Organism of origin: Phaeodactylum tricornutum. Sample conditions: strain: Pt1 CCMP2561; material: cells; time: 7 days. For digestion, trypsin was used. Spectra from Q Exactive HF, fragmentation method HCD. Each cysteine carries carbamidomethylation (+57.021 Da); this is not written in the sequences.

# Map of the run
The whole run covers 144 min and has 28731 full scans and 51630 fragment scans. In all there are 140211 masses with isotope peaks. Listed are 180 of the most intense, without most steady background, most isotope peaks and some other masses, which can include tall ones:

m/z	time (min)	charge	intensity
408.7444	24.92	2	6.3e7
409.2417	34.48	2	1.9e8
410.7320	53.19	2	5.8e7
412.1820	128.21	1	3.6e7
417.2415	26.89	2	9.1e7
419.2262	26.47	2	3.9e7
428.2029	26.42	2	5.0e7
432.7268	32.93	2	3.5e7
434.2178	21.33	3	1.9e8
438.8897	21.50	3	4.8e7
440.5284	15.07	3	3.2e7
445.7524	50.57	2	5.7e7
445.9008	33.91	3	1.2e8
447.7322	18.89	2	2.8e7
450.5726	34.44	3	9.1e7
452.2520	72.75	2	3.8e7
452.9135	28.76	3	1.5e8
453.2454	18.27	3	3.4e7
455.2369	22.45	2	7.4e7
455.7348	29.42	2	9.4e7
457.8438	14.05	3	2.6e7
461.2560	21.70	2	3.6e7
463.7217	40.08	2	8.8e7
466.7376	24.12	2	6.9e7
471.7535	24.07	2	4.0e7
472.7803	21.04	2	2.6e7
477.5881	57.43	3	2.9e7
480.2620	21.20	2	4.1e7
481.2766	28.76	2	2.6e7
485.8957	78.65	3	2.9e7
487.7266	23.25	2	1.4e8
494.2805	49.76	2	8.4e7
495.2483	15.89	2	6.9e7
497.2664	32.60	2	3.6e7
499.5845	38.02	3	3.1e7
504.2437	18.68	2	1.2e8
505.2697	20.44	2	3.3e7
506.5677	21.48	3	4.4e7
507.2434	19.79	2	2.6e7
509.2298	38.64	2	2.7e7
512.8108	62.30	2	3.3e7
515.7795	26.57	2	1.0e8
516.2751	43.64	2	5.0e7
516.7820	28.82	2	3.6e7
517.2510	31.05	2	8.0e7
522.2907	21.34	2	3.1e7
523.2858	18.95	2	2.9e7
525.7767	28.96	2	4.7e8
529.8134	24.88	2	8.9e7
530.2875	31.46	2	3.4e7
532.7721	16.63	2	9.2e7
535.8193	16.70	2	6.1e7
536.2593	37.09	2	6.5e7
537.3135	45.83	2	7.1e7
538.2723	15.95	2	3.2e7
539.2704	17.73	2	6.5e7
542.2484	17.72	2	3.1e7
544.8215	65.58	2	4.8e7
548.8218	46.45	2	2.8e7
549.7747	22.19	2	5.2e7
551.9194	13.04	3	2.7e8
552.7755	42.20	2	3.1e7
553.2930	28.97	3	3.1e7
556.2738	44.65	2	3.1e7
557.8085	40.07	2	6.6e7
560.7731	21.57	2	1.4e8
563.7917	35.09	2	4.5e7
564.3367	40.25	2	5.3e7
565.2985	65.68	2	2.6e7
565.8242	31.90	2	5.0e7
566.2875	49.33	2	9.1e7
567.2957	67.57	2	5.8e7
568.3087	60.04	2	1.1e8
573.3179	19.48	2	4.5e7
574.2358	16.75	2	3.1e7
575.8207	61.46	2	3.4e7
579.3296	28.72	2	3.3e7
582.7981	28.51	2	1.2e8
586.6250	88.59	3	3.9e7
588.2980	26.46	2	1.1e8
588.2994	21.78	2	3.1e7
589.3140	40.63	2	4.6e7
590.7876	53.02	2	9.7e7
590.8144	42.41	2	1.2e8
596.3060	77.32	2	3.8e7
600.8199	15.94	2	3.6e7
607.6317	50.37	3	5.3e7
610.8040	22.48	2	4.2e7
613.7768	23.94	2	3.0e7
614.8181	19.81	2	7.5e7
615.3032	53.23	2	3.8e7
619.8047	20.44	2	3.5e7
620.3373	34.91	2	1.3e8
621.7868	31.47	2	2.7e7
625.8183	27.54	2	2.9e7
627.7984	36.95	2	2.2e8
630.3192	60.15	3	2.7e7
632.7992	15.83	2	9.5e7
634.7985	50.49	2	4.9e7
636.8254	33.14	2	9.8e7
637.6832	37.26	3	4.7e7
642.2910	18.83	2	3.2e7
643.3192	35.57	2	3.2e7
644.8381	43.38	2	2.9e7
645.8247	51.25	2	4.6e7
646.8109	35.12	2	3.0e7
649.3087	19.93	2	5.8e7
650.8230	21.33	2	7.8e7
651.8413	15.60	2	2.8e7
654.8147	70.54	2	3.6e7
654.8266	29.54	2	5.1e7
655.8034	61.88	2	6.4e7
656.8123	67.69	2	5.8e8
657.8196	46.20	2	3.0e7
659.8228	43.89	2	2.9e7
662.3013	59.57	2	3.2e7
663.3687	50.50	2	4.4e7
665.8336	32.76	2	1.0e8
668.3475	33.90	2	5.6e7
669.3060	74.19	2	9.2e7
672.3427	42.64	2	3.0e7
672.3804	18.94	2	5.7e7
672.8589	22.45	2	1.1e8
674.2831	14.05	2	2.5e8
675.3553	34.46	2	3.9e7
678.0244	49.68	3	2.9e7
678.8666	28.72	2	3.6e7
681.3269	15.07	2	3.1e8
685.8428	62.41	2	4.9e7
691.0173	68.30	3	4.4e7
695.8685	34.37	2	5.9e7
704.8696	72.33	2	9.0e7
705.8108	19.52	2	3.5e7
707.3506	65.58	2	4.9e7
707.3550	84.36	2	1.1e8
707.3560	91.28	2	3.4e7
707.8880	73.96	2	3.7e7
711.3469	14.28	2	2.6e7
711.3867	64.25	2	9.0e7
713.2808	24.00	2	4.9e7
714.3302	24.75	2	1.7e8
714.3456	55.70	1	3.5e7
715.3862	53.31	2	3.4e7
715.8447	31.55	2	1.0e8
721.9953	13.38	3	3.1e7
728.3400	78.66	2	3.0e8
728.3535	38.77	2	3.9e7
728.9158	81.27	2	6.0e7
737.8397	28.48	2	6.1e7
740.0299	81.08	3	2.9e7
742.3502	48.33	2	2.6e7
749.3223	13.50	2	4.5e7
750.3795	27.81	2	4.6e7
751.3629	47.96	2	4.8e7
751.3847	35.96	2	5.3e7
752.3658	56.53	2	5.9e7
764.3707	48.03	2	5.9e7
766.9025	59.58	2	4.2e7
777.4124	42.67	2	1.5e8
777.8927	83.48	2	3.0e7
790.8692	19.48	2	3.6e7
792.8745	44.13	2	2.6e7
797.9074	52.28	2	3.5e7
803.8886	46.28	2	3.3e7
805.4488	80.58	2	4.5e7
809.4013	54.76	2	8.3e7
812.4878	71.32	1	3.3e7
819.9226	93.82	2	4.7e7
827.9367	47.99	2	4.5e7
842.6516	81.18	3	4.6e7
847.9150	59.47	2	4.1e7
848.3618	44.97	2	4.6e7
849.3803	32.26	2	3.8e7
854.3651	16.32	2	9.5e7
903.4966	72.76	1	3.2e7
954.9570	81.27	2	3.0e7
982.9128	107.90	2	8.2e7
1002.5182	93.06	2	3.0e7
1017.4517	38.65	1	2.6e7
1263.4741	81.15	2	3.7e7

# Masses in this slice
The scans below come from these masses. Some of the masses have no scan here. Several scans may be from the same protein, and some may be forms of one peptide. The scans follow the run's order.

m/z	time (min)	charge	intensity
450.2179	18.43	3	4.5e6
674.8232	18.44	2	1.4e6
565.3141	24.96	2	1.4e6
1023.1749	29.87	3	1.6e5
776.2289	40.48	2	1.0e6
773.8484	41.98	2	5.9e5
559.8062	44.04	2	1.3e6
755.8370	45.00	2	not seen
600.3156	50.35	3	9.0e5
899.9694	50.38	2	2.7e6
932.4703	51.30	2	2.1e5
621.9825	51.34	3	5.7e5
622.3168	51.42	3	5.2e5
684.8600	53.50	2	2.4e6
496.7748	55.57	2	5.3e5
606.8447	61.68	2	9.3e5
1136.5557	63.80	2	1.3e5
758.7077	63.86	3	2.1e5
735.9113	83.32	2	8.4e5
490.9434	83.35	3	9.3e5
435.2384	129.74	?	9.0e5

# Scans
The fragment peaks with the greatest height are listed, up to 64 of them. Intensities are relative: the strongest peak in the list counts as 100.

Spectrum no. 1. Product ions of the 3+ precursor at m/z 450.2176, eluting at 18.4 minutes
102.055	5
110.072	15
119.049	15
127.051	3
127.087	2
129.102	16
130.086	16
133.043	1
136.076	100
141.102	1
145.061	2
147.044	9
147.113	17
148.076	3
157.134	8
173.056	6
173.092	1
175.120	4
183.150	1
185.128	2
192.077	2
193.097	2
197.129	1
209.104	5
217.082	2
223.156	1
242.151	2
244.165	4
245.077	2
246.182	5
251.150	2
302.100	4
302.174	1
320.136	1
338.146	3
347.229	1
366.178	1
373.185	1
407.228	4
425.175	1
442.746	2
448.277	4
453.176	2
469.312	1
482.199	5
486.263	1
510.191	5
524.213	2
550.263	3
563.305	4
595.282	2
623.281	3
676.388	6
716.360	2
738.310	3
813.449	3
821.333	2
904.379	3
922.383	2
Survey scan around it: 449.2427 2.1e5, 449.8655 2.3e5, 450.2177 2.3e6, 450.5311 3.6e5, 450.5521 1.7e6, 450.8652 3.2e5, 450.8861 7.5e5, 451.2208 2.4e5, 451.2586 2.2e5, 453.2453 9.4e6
Assignments: 102.055 -> immonium E, 110.072 -> immonium H, 129.102 -> y1-18, 130.086 -> y1-17, 136.076 -> immonium Y, 145.061 -> GD-28 internal, 147.113 -> y1, 173.056 -> GD internal, 193.097 -> a2, 209.104 -> AH internal, 217.082 -> DT internal, 223.156 -> HL-28 internal, 245.077 -> DE internal, 246.182 -> y2, 251.150 -> HL internal, 302.100 -> GDE internal, 320.136 -> EAH-18 internal, 338.146 -> EAH internal, 347.229 -> y3, 366.178 -> HLD internal, 407.228 -> y7^2, 442.746 -> y8^2, 448.277 -> y4, 453.176 -> DEAH internal, 563.305 -> y5, 676.388 -> y6, 813.449 -> y7
Assignment: YGDEAHLDTTVK
Probability: 99%
Protein: Uncharacterized protein (PTTT1_LOCUS42675, A0A8J9X6Z0)

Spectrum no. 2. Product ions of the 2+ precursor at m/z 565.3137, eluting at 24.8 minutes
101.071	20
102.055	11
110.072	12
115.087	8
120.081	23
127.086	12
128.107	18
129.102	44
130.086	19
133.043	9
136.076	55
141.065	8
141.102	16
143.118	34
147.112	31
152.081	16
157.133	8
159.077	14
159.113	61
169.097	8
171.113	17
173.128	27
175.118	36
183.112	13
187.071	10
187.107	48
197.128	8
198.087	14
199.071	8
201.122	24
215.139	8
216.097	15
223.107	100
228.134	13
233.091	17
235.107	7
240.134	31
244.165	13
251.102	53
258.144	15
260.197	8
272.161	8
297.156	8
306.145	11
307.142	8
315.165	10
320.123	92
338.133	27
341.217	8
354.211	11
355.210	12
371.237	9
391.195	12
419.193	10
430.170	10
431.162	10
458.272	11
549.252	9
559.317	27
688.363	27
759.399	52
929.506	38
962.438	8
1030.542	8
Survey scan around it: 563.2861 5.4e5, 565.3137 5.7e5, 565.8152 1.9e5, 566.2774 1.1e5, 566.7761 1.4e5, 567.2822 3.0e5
Assignments: 102.055 -> immonium E, 173.128 -> a2, 175.118 -> y1, 183.112 -> b2-18, 201.122 -> b2, 240.134 -> b3-18, 258.144 -> b3, 272.161 -> TGL internal, 354.211 -> y3-17, 371.237 -> y3, 458.272 -> y4, 559.317 -> y5, 688.363 -> y6, 759.399 -> b8, 929.506 -> y9, 1030.542 -> y10
Assignment: VTGLAETSPVR
Probability: 99%
Protein: proline--tRNA ligase (PHATRDRAFT_43097, B7FQL7)

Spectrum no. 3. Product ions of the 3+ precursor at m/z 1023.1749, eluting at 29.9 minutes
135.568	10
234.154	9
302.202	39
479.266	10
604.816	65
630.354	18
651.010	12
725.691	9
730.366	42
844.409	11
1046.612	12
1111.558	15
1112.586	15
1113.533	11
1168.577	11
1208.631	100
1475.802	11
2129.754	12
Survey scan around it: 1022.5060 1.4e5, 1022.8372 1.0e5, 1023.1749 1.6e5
Assignments: 604.816 -> y12^2, 630.354 -> b6, 730.366 -> y7, 844.409 -> y8, 1111.558 -> y11, 1168.577 -> b23^2, 1208.631 -> y12
Assignment: LTTGTRPPVEDQDTSTSAPPVANPQATADK at M+2
Probability: 60%
Protein: Uncharacterized protein (PTTT1_LOCUS42675, A0A8J9X6Z0), if the peptide is right

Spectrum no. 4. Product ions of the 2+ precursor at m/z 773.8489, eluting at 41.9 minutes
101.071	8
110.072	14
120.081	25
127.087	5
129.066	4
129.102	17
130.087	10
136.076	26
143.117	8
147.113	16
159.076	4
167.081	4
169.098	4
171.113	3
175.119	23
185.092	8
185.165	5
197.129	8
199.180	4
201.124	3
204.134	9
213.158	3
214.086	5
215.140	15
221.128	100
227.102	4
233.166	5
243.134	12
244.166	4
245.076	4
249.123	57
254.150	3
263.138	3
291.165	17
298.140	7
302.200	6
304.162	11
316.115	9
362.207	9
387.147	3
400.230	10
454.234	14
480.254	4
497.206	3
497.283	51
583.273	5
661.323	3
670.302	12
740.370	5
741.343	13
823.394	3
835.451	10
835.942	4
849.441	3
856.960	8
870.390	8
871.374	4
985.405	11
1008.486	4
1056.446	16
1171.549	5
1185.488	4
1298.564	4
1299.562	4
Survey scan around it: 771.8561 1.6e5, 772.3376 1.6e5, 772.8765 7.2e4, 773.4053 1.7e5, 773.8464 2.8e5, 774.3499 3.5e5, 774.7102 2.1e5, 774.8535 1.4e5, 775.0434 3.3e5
Assignments: 120.081 -> immonium F, 129.102 -> y1-18, 130.087 -> y1-17, 136.076 -> immonium Y, 147.113 -> y1, 159.076 -> AS internal, 204.134 -> y2, 215.140 -> LE-28 internal, 221.128 -> a2, 243.134 -> LE internal, 245.076 -> DE internal, 249.123 -> b2, 291.165 -> y3, 316.115 -> EAD internal, 362.207 -> b3, 387.147 -> ADEA internal, 454.234 -> y4, 583.273 -> y5, 670.302 -> y6, 741.343 -> y7, 870.390 -> y8, 985.405 -> y9, 1056.446 -> y10, 1185.488 -> y11, 1298.564 -> y12, 1299.562 -> y12 iso1
Assignment: TFLEADEASEYSGK
Probability: 99%
Protein: proline--tRNA ligase (PHATRDRAFT_43097, B7FQL7)

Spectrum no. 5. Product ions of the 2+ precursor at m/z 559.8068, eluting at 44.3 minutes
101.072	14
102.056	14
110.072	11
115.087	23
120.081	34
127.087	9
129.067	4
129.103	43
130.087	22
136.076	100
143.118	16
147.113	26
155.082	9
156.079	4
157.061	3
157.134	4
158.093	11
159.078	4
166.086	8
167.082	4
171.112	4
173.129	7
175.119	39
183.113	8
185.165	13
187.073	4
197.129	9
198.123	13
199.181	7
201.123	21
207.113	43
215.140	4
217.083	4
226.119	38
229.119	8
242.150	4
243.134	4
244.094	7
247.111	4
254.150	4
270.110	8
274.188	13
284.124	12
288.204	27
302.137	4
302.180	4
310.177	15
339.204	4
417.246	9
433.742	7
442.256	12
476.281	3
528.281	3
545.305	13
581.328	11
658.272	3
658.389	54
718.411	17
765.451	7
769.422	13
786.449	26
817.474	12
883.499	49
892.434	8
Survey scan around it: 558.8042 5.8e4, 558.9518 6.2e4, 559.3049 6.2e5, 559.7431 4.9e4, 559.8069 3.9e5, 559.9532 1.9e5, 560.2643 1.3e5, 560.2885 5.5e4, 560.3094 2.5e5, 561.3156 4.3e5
Assignments: 101.072 -> immonium Q, 102.056 -> immonium E, 136.076 -> immonium Y, 158.093 -> y1-17, 175.119 -> y1, 198.123 -> PQ-28 internal, 207.113 -> a2, 215.140 -> EL-28 internal, 226.119 -> PQ internal, 242.150 -> QL internal, 243.134 -> EL internal, 288.204 -> y2, 339.204 -> PQL internal, 417.246 -> y3, 433.742 -> y7-17^2, 442.256 -> y7^2, 528.281 -> y4-17, 545.305 -> y4, 658.389 -> y5, 769.422 -> y6-17, 786.449 -> y6, 883.499 -> y7
Assignment: AYPQLQELR at M+1
Probability: 99%
Protein: Uncharacterized protein (PTTT1_LOCUS42675, A0A8J9X6Z0)

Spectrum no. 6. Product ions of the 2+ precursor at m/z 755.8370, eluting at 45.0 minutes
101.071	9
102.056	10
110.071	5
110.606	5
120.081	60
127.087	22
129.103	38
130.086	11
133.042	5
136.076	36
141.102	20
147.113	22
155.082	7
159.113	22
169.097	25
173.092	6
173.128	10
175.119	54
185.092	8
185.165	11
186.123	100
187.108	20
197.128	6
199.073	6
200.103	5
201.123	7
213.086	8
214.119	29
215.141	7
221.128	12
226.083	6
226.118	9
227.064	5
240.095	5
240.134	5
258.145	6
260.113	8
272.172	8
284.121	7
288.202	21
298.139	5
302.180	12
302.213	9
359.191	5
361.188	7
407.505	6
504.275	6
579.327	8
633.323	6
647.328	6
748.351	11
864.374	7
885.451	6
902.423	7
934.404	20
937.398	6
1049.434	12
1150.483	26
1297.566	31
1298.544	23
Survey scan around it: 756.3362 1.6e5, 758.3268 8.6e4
Assignments: 102.056 -> immonium E, 120.081 -> immonium F, 175.119 -> y1, 186.123 -> a2, 214.119 -> b2, 288.202 -> y2, 361.188 -> b3, 504.275 -> y4, 633.323 -> y5, 748.351 -> y6, 934.404 -> y8, 1049.434 -> y9, 1150.483 -> y10, 1297.566 -> y11
Assignment: NVFTDADDESEIR
Probability: 99%
Protein: UDP-N-acetylglucosamine diphosphorylase (PHATRDRAFT_54703, B7G2T1)

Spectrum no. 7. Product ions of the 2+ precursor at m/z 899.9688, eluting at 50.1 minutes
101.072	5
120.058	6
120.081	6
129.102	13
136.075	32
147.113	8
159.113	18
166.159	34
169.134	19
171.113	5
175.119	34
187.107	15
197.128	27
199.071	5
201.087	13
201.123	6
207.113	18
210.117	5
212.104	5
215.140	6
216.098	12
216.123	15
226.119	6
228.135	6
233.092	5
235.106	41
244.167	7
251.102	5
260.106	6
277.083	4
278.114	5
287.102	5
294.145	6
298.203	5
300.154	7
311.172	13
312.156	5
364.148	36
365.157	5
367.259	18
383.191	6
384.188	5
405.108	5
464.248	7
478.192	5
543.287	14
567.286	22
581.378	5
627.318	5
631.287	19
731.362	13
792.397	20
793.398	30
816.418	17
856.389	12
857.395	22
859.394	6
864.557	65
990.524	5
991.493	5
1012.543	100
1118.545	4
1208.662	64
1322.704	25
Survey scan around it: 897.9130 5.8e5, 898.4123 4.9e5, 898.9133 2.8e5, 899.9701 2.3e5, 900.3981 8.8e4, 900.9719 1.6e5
Assignments: 136.075 -> immonium Y, 175.119 -> y1, 207.113 -> a2, 235.106 -> b2, 300.154 -> TTP internal, 311.172 -> NPV internal, 364.148 -> b3, 543.287 -> y5, 816.418 -> y8, 1012.543 -> y10, 1208.662 -> y12, 1322.704 -> y13
Assignment: YAEINPVPVATTPAAER
Probability: 99%
Protein: Uncharacterized protein (PTTT1_LOCUS42675, A0A8J9X6Z0)

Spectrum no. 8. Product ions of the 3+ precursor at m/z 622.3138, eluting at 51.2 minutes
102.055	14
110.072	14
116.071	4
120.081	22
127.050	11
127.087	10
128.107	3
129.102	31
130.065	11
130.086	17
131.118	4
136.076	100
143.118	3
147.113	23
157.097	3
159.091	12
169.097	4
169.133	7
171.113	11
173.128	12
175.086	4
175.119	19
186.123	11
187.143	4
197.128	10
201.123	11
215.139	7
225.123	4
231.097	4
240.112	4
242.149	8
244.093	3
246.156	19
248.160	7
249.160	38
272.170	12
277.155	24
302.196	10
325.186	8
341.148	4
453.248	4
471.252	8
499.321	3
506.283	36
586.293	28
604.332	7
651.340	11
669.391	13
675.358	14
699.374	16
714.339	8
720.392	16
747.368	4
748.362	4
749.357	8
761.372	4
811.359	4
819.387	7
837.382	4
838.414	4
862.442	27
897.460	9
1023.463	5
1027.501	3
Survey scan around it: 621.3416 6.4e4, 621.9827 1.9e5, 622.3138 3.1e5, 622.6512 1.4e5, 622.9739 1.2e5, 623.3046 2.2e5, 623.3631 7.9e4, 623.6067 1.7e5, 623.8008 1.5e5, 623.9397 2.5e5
Assignments: 102.055 -> immonium E, 116.071 -> y2-17^2, 129.102 -> y1-18, 130.086 -> y1-17, 136.076 -> immonium Y, 147.113 -> y1, 169.097 -> b2-17, 186.123 -> b2, 248.160 -> y2, 453.248 -> b5-18, 471.252 -> b5, 586.293 -> b11-18^2, 604.332 -> y5, 651.340 -> b7-18, 675.358 -> y6, 838.414 -> y7, 897.460 -> b9
Assignment: KGSPTPTLDEYAENITK at M+1
Probability: 99%
Protein: ATP-dependent clp protease ATP-binding subunit (clpC, A0A6B9XNB8)

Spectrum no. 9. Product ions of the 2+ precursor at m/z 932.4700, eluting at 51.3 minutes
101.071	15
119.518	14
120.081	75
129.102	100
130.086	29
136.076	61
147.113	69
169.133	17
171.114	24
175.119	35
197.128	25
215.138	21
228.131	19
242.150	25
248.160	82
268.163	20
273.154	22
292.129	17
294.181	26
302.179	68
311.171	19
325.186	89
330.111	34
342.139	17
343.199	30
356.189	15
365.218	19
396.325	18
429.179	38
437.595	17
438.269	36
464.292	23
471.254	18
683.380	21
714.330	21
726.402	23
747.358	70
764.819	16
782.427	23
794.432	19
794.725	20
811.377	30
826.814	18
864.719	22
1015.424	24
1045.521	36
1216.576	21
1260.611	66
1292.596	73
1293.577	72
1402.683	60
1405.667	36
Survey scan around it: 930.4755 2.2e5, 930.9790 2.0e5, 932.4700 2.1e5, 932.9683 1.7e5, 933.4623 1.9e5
Assignments: 129.102 -> y1-18, 130.086 -> y1-17, 136.076 -> immonium Y, 147.113 -> y1, 248.160 -> y2, 273.154 -> b3, 471.254 -> b5, 782.427 -> b8, 1260.611 -> b12
Assignment: KGSPTPTLDEYAENITK
Probability: 90%
Protein: ATP-dependent clp protease ATP-binding subunit (clpC, A0A6B9XNB8)

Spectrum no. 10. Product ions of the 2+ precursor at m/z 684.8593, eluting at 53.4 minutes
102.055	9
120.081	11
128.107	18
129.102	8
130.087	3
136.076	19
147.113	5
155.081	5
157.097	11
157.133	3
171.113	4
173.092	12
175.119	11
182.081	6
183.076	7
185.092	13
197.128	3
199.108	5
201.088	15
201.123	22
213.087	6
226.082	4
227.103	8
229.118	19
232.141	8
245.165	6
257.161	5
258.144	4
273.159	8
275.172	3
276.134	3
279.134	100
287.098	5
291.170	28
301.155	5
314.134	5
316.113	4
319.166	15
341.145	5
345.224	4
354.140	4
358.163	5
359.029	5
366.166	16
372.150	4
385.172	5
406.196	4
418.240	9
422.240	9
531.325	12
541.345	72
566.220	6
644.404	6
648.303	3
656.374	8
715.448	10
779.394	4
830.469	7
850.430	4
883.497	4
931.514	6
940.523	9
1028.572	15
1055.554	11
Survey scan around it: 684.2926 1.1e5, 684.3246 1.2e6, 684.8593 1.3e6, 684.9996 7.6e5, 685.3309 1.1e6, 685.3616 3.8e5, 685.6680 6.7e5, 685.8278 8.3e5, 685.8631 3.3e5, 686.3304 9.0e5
Assignments: 102.055 -> a1, 173.092 -> a2, 175.119 -> y1, 183.076 -> b2-18, 201.088 -> b2, 232.141 -> y2, 287.098 -> DGN internal, 345.224 -> y3, 541.345 -> y5, 656.374 -> y6, 883.497 -> y8, 940.523 -> y9, 1055.554 -> y10
Assignment: EAIDGNLDPVIGR
Probability: 99%
Protein: ATP-dependent clp protease ATP-binding subunit (clpC, A0A6B9XNB8)
Likely also present: VEEYADEIFQK, charge 2, m/z 685.83; its peaks: 147.113 -> y1, 229.118 -> b2, 275.172 -> y2, 358.163 -> b3, 422.240 -> y3, 779.394 -> y6, 850.430 -> y7

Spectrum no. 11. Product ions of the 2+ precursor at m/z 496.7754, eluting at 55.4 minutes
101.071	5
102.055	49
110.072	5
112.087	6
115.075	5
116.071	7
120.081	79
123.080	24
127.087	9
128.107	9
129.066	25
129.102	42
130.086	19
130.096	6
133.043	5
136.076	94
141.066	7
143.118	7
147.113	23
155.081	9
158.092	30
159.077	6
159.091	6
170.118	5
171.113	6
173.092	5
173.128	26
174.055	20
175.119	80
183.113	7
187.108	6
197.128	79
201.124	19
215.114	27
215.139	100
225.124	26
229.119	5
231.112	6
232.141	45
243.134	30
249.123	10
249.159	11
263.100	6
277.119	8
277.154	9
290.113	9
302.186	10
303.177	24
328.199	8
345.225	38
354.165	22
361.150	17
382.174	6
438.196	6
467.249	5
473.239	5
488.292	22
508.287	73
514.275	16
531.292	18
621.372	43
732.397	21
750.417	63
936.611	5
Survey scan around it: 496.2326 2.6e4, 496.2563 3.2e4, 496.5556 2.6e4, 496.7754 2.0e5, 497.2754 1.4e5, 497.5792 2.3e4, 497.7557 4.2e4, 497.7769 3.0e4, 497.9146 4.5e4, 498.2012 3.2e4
Assignments: 102.055 -> a1, 112.087 -> immonium R-17, 136.076 -> immonium Y, 143.118 -> IG-28 internal, 158.092 -> y1-17, 171.113 -> IG internal, 175.119 -> y1, 215.114 -> y2-17, 215.139 -> a2, 225.124 -> b2-18, 232.141 -> y2, 243.134 -> b2, 249.159 -> LY-28 internal, 277.154 -> LY internal, 328.199 -> y3-17, 345.225 -> y3, 354.165 -> b3-18, 467.249 -> b4-18, 508.287 -> y4, 621.372 -> y5, 732.397 -> y6-18, 750.417 -> y6
Assignment: EIELYIGR
Probability: 99%
Protein: ATP-dependent clp protease ATP-binding subunit (clpC, A0A6B9XNB8)

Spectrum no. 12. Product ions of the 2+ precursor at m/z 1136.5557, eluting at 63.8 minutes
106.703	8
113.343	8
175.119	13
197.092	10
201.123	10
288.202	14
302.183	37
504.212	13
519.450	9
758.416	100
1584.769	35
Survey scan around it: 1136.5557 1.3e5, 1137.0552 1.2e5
Assignments: 175.119 -> y1, 288.202 -> y2, 504.212 -> PTSAM[+15.9949] internal, 758.416 -> y6, 1584.769 -> y16
Assignment: APTSAM[+15.9949]IGGAGVNNAGEPPFEIR
Probability: 60%
Protein: Uncharacterized protein (PTTT1_LOCUS42675, A0A8J9X6Z0), if the peptide is right

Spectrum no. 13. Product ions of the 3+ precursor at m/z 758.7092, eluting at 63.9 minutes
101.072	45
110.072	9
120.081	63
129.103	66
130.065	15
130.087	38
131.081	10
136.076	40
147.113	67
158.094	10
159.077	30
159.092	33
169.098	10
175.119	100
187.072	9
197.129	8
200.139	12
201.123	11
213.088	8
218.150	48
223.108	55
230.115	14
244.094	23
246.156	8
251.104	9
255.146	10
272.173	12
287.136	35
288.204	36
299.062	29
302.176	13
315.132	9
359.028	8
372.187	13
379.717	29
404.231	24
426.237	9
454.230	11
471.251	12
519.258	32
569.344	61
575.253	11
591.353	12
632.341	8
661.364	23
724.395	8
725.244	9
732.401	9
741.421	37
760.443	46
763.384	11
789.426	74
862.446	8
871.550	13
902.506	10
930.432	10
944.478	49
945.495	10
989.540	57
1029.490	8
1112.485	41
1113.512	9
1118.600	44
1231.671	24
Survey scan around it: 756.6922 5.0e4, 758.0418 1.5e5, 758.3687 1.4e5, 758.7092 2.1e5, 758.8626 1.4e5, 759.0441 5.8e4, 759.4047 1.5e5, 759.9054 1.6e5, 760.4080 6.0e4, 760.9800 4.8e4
Assignments: 120.081 -> immonium F, 158.094 -> y1-17, 169.098 -> b2, 175.119 -> y1, 288.204 -> y2, 379.717 -> y6^2, 575.253 -> b6, 661.364 -> y5, 930.432 -> b11, 944.478 -> y8, 1029.490 -> b12
Assignment: APTSAM[+15.9949]IGGAGVNNAGEPPFEIR at M+2
Probability: 85%
Protein: Uncharacterized protein (PTTT1_LOCUS42675, A0A8J9X6Z0)

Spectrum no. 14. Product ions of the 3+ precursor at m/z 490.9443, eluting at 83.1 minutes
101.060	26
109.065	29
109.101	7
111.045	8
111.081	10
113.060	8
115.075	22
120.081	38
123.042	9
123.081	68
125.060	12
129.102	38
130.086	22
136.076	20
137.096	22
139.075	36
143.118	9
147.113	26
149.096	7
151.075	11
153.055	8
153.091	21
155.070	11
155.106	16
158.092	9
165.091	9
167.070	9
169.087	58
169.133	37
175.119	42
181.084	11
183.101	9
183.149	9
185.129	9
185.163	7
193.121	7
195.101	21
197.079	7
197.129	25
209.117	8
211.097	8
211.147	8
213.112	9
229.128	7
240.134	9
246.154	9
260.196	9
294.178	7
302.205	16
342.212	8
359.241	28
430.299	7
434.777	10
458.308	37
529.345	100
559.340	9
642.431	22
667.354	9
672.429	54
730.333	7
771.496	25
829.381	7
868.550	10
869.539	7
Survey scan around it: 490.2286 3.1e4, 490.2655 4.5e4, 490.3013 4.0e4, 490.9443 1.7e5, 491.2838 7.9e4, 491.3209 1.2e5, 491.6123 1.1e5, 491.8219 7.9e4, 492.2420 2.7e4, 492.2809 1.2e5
Assignments: 158.092 -> y1-17, 175.119 -> y1, 229.128 -> y2-17, 240.134 -> b2-18, 246.154 -> y2, 342.212 -> y3-17, 359.241 -> y3, 458.308 -> y4, 529.345 -> y5, 642.431 -> y6, 730.333 -> b6, 829.381 -> b7
Assignment: EKEIDDVIAVLAR
Probability: 98%
Protein: ATP-dependent clp protease ATP-binding subunit (clpC, A0A6B9XNB8)

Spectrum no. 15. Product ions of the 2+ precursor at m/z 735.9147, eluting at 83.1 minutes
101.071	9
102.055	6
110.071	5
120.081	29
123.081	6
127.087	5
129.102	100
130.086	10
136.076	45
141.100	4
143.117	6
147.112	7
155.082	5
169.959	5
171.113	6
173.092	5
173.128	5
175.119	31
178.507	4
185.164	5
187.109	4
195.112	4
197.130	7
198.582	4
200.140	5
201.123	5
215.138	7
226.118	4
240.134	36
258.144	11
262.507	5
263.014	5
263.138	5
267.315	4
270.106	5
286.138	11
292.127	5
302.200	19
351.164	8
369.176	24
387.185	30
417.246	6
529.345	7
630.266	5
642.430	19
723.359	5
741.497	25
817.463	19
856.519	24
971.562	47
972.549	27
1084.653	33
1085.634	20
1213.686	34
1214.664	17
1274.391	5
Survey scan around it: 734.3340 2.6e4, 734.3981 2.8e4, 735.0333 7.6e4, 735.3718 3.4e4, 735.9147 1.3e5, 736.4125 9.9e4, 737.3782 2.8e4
Same neutral mass as scan 14, in a different charge state and at about the same time. Recurring here: that scan's y1, y5 and y6.
Assignments: 102.055 -> a1, 143.117 -> AV-28 internal, 171.113 -> AV internal, 175.119 -> y1, 240.134 -> b2-18, 258.144 -> b2, 369.176 -> b3-18, 387.185 -> b3, 529.345 -> y5, 642.430 -> y6, 741.497 -> y7, 856.519 -> y8, 971.562 -> y9, 1084.653 -> y10, 1213.686 -> y11
Assignment: EKEIDDVIAVLAR
Probability: 99%
Protein: ATP-dependent clp protease ATP-binding subunit (clpC, A0A6B9XNB8)

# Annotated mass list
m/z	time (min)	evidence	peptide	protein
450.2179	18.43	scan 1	YGDEAHLDTTVK	Uncharacterized protein (A0A8J9X6Z0)
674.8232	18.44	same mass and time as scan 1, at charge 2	YGDEAHLDTTVK	Uncharacterized protein (A0A8J9X6Z0)
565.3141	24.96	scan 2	VTGLAETSPVR	proline--tRNA ligase (B7FQL7)
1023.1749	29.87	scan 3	LTTGTRPPVEDQDTSTSAPPVANPQATADK at M+2 (uncertain)	Uncharacterized protein (A0A8J9X6Z0), if the peptide is right
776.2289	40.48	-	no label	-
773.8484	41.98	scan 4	TFLEADEASEYSGK	proline--tRNA ligase (B7FQL7)
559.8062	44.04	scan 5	AYPQLQELR at M+1	Uncharacterized protein (A0A8J9X6Z0)
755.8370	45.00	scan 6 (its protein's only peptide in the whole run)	NVFTDADDESEIR	UDP-N-acetylglucosamine diphosphorylase (B7G2T1) (rests on one peptide)
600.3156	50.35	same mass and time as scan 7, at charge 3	YAEINPVPVATTPAAER	Uncharacterized protein (A0A8J9X6Z0)
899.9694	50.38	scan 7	YAEINPVPVATTPAAER	Uncharacterized protein (A0A8J9X6Z0)
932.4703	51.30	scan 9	KGSPTPTLDEYAENITK	clpC
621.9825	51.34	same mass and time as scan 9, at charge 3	KGSPTPTLDEYAENITK	clpC
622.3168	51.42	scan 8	KGSPTPTLDEYAENITK at M+1	clpC
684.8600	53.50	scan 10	EAIDGNLDPVIGR	clpC
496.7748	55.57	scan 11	EIELYIGR	clpC
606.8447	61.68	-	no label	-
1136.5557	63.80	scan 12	APTSAM[+15.9949]IGGAGVNNAGEPPFEIR (uncertain)	Uncharacterized protein (A0A8J9X6Z0), if the peptide is right
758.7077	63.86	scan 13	APTSAM[+15.9949]IGGAGVNNAGEPPFEIR at M+2	Uncharacterized protein (A0A8J9X6Z0)
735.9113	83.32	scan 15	EKEIDDVIAVLAR	clpC
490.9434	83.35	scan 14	EKEIDDVIAVLAR	clpC
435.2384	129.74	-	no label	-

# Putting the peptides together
- Scans 1, 5, 7 and 13: 4 peptides of Uncharacterized protein (PTTT1_LOCUS42675, A0A8J9X6Z0). These scans cover residues 4-26, 80-96, 118-129 and 139-147 of its 238 residues. Scans 3 and 12 may belong here too.
- Scans 2 and 4: 2 peptides of proline--tRNA ligase (PHATRDRAFT_43097, B7FQL7). These scans cover residues 185-195 and 598-611 of its 671 residues.
- Scans 8, 9, 10, 11, 14 and 15: 4 peptides of ATP-dependent clp protease ATP-binding subunit (clpC, A0A6B9XNB8). These scans cover residues 62-69 and 166-208 of its 926 residues.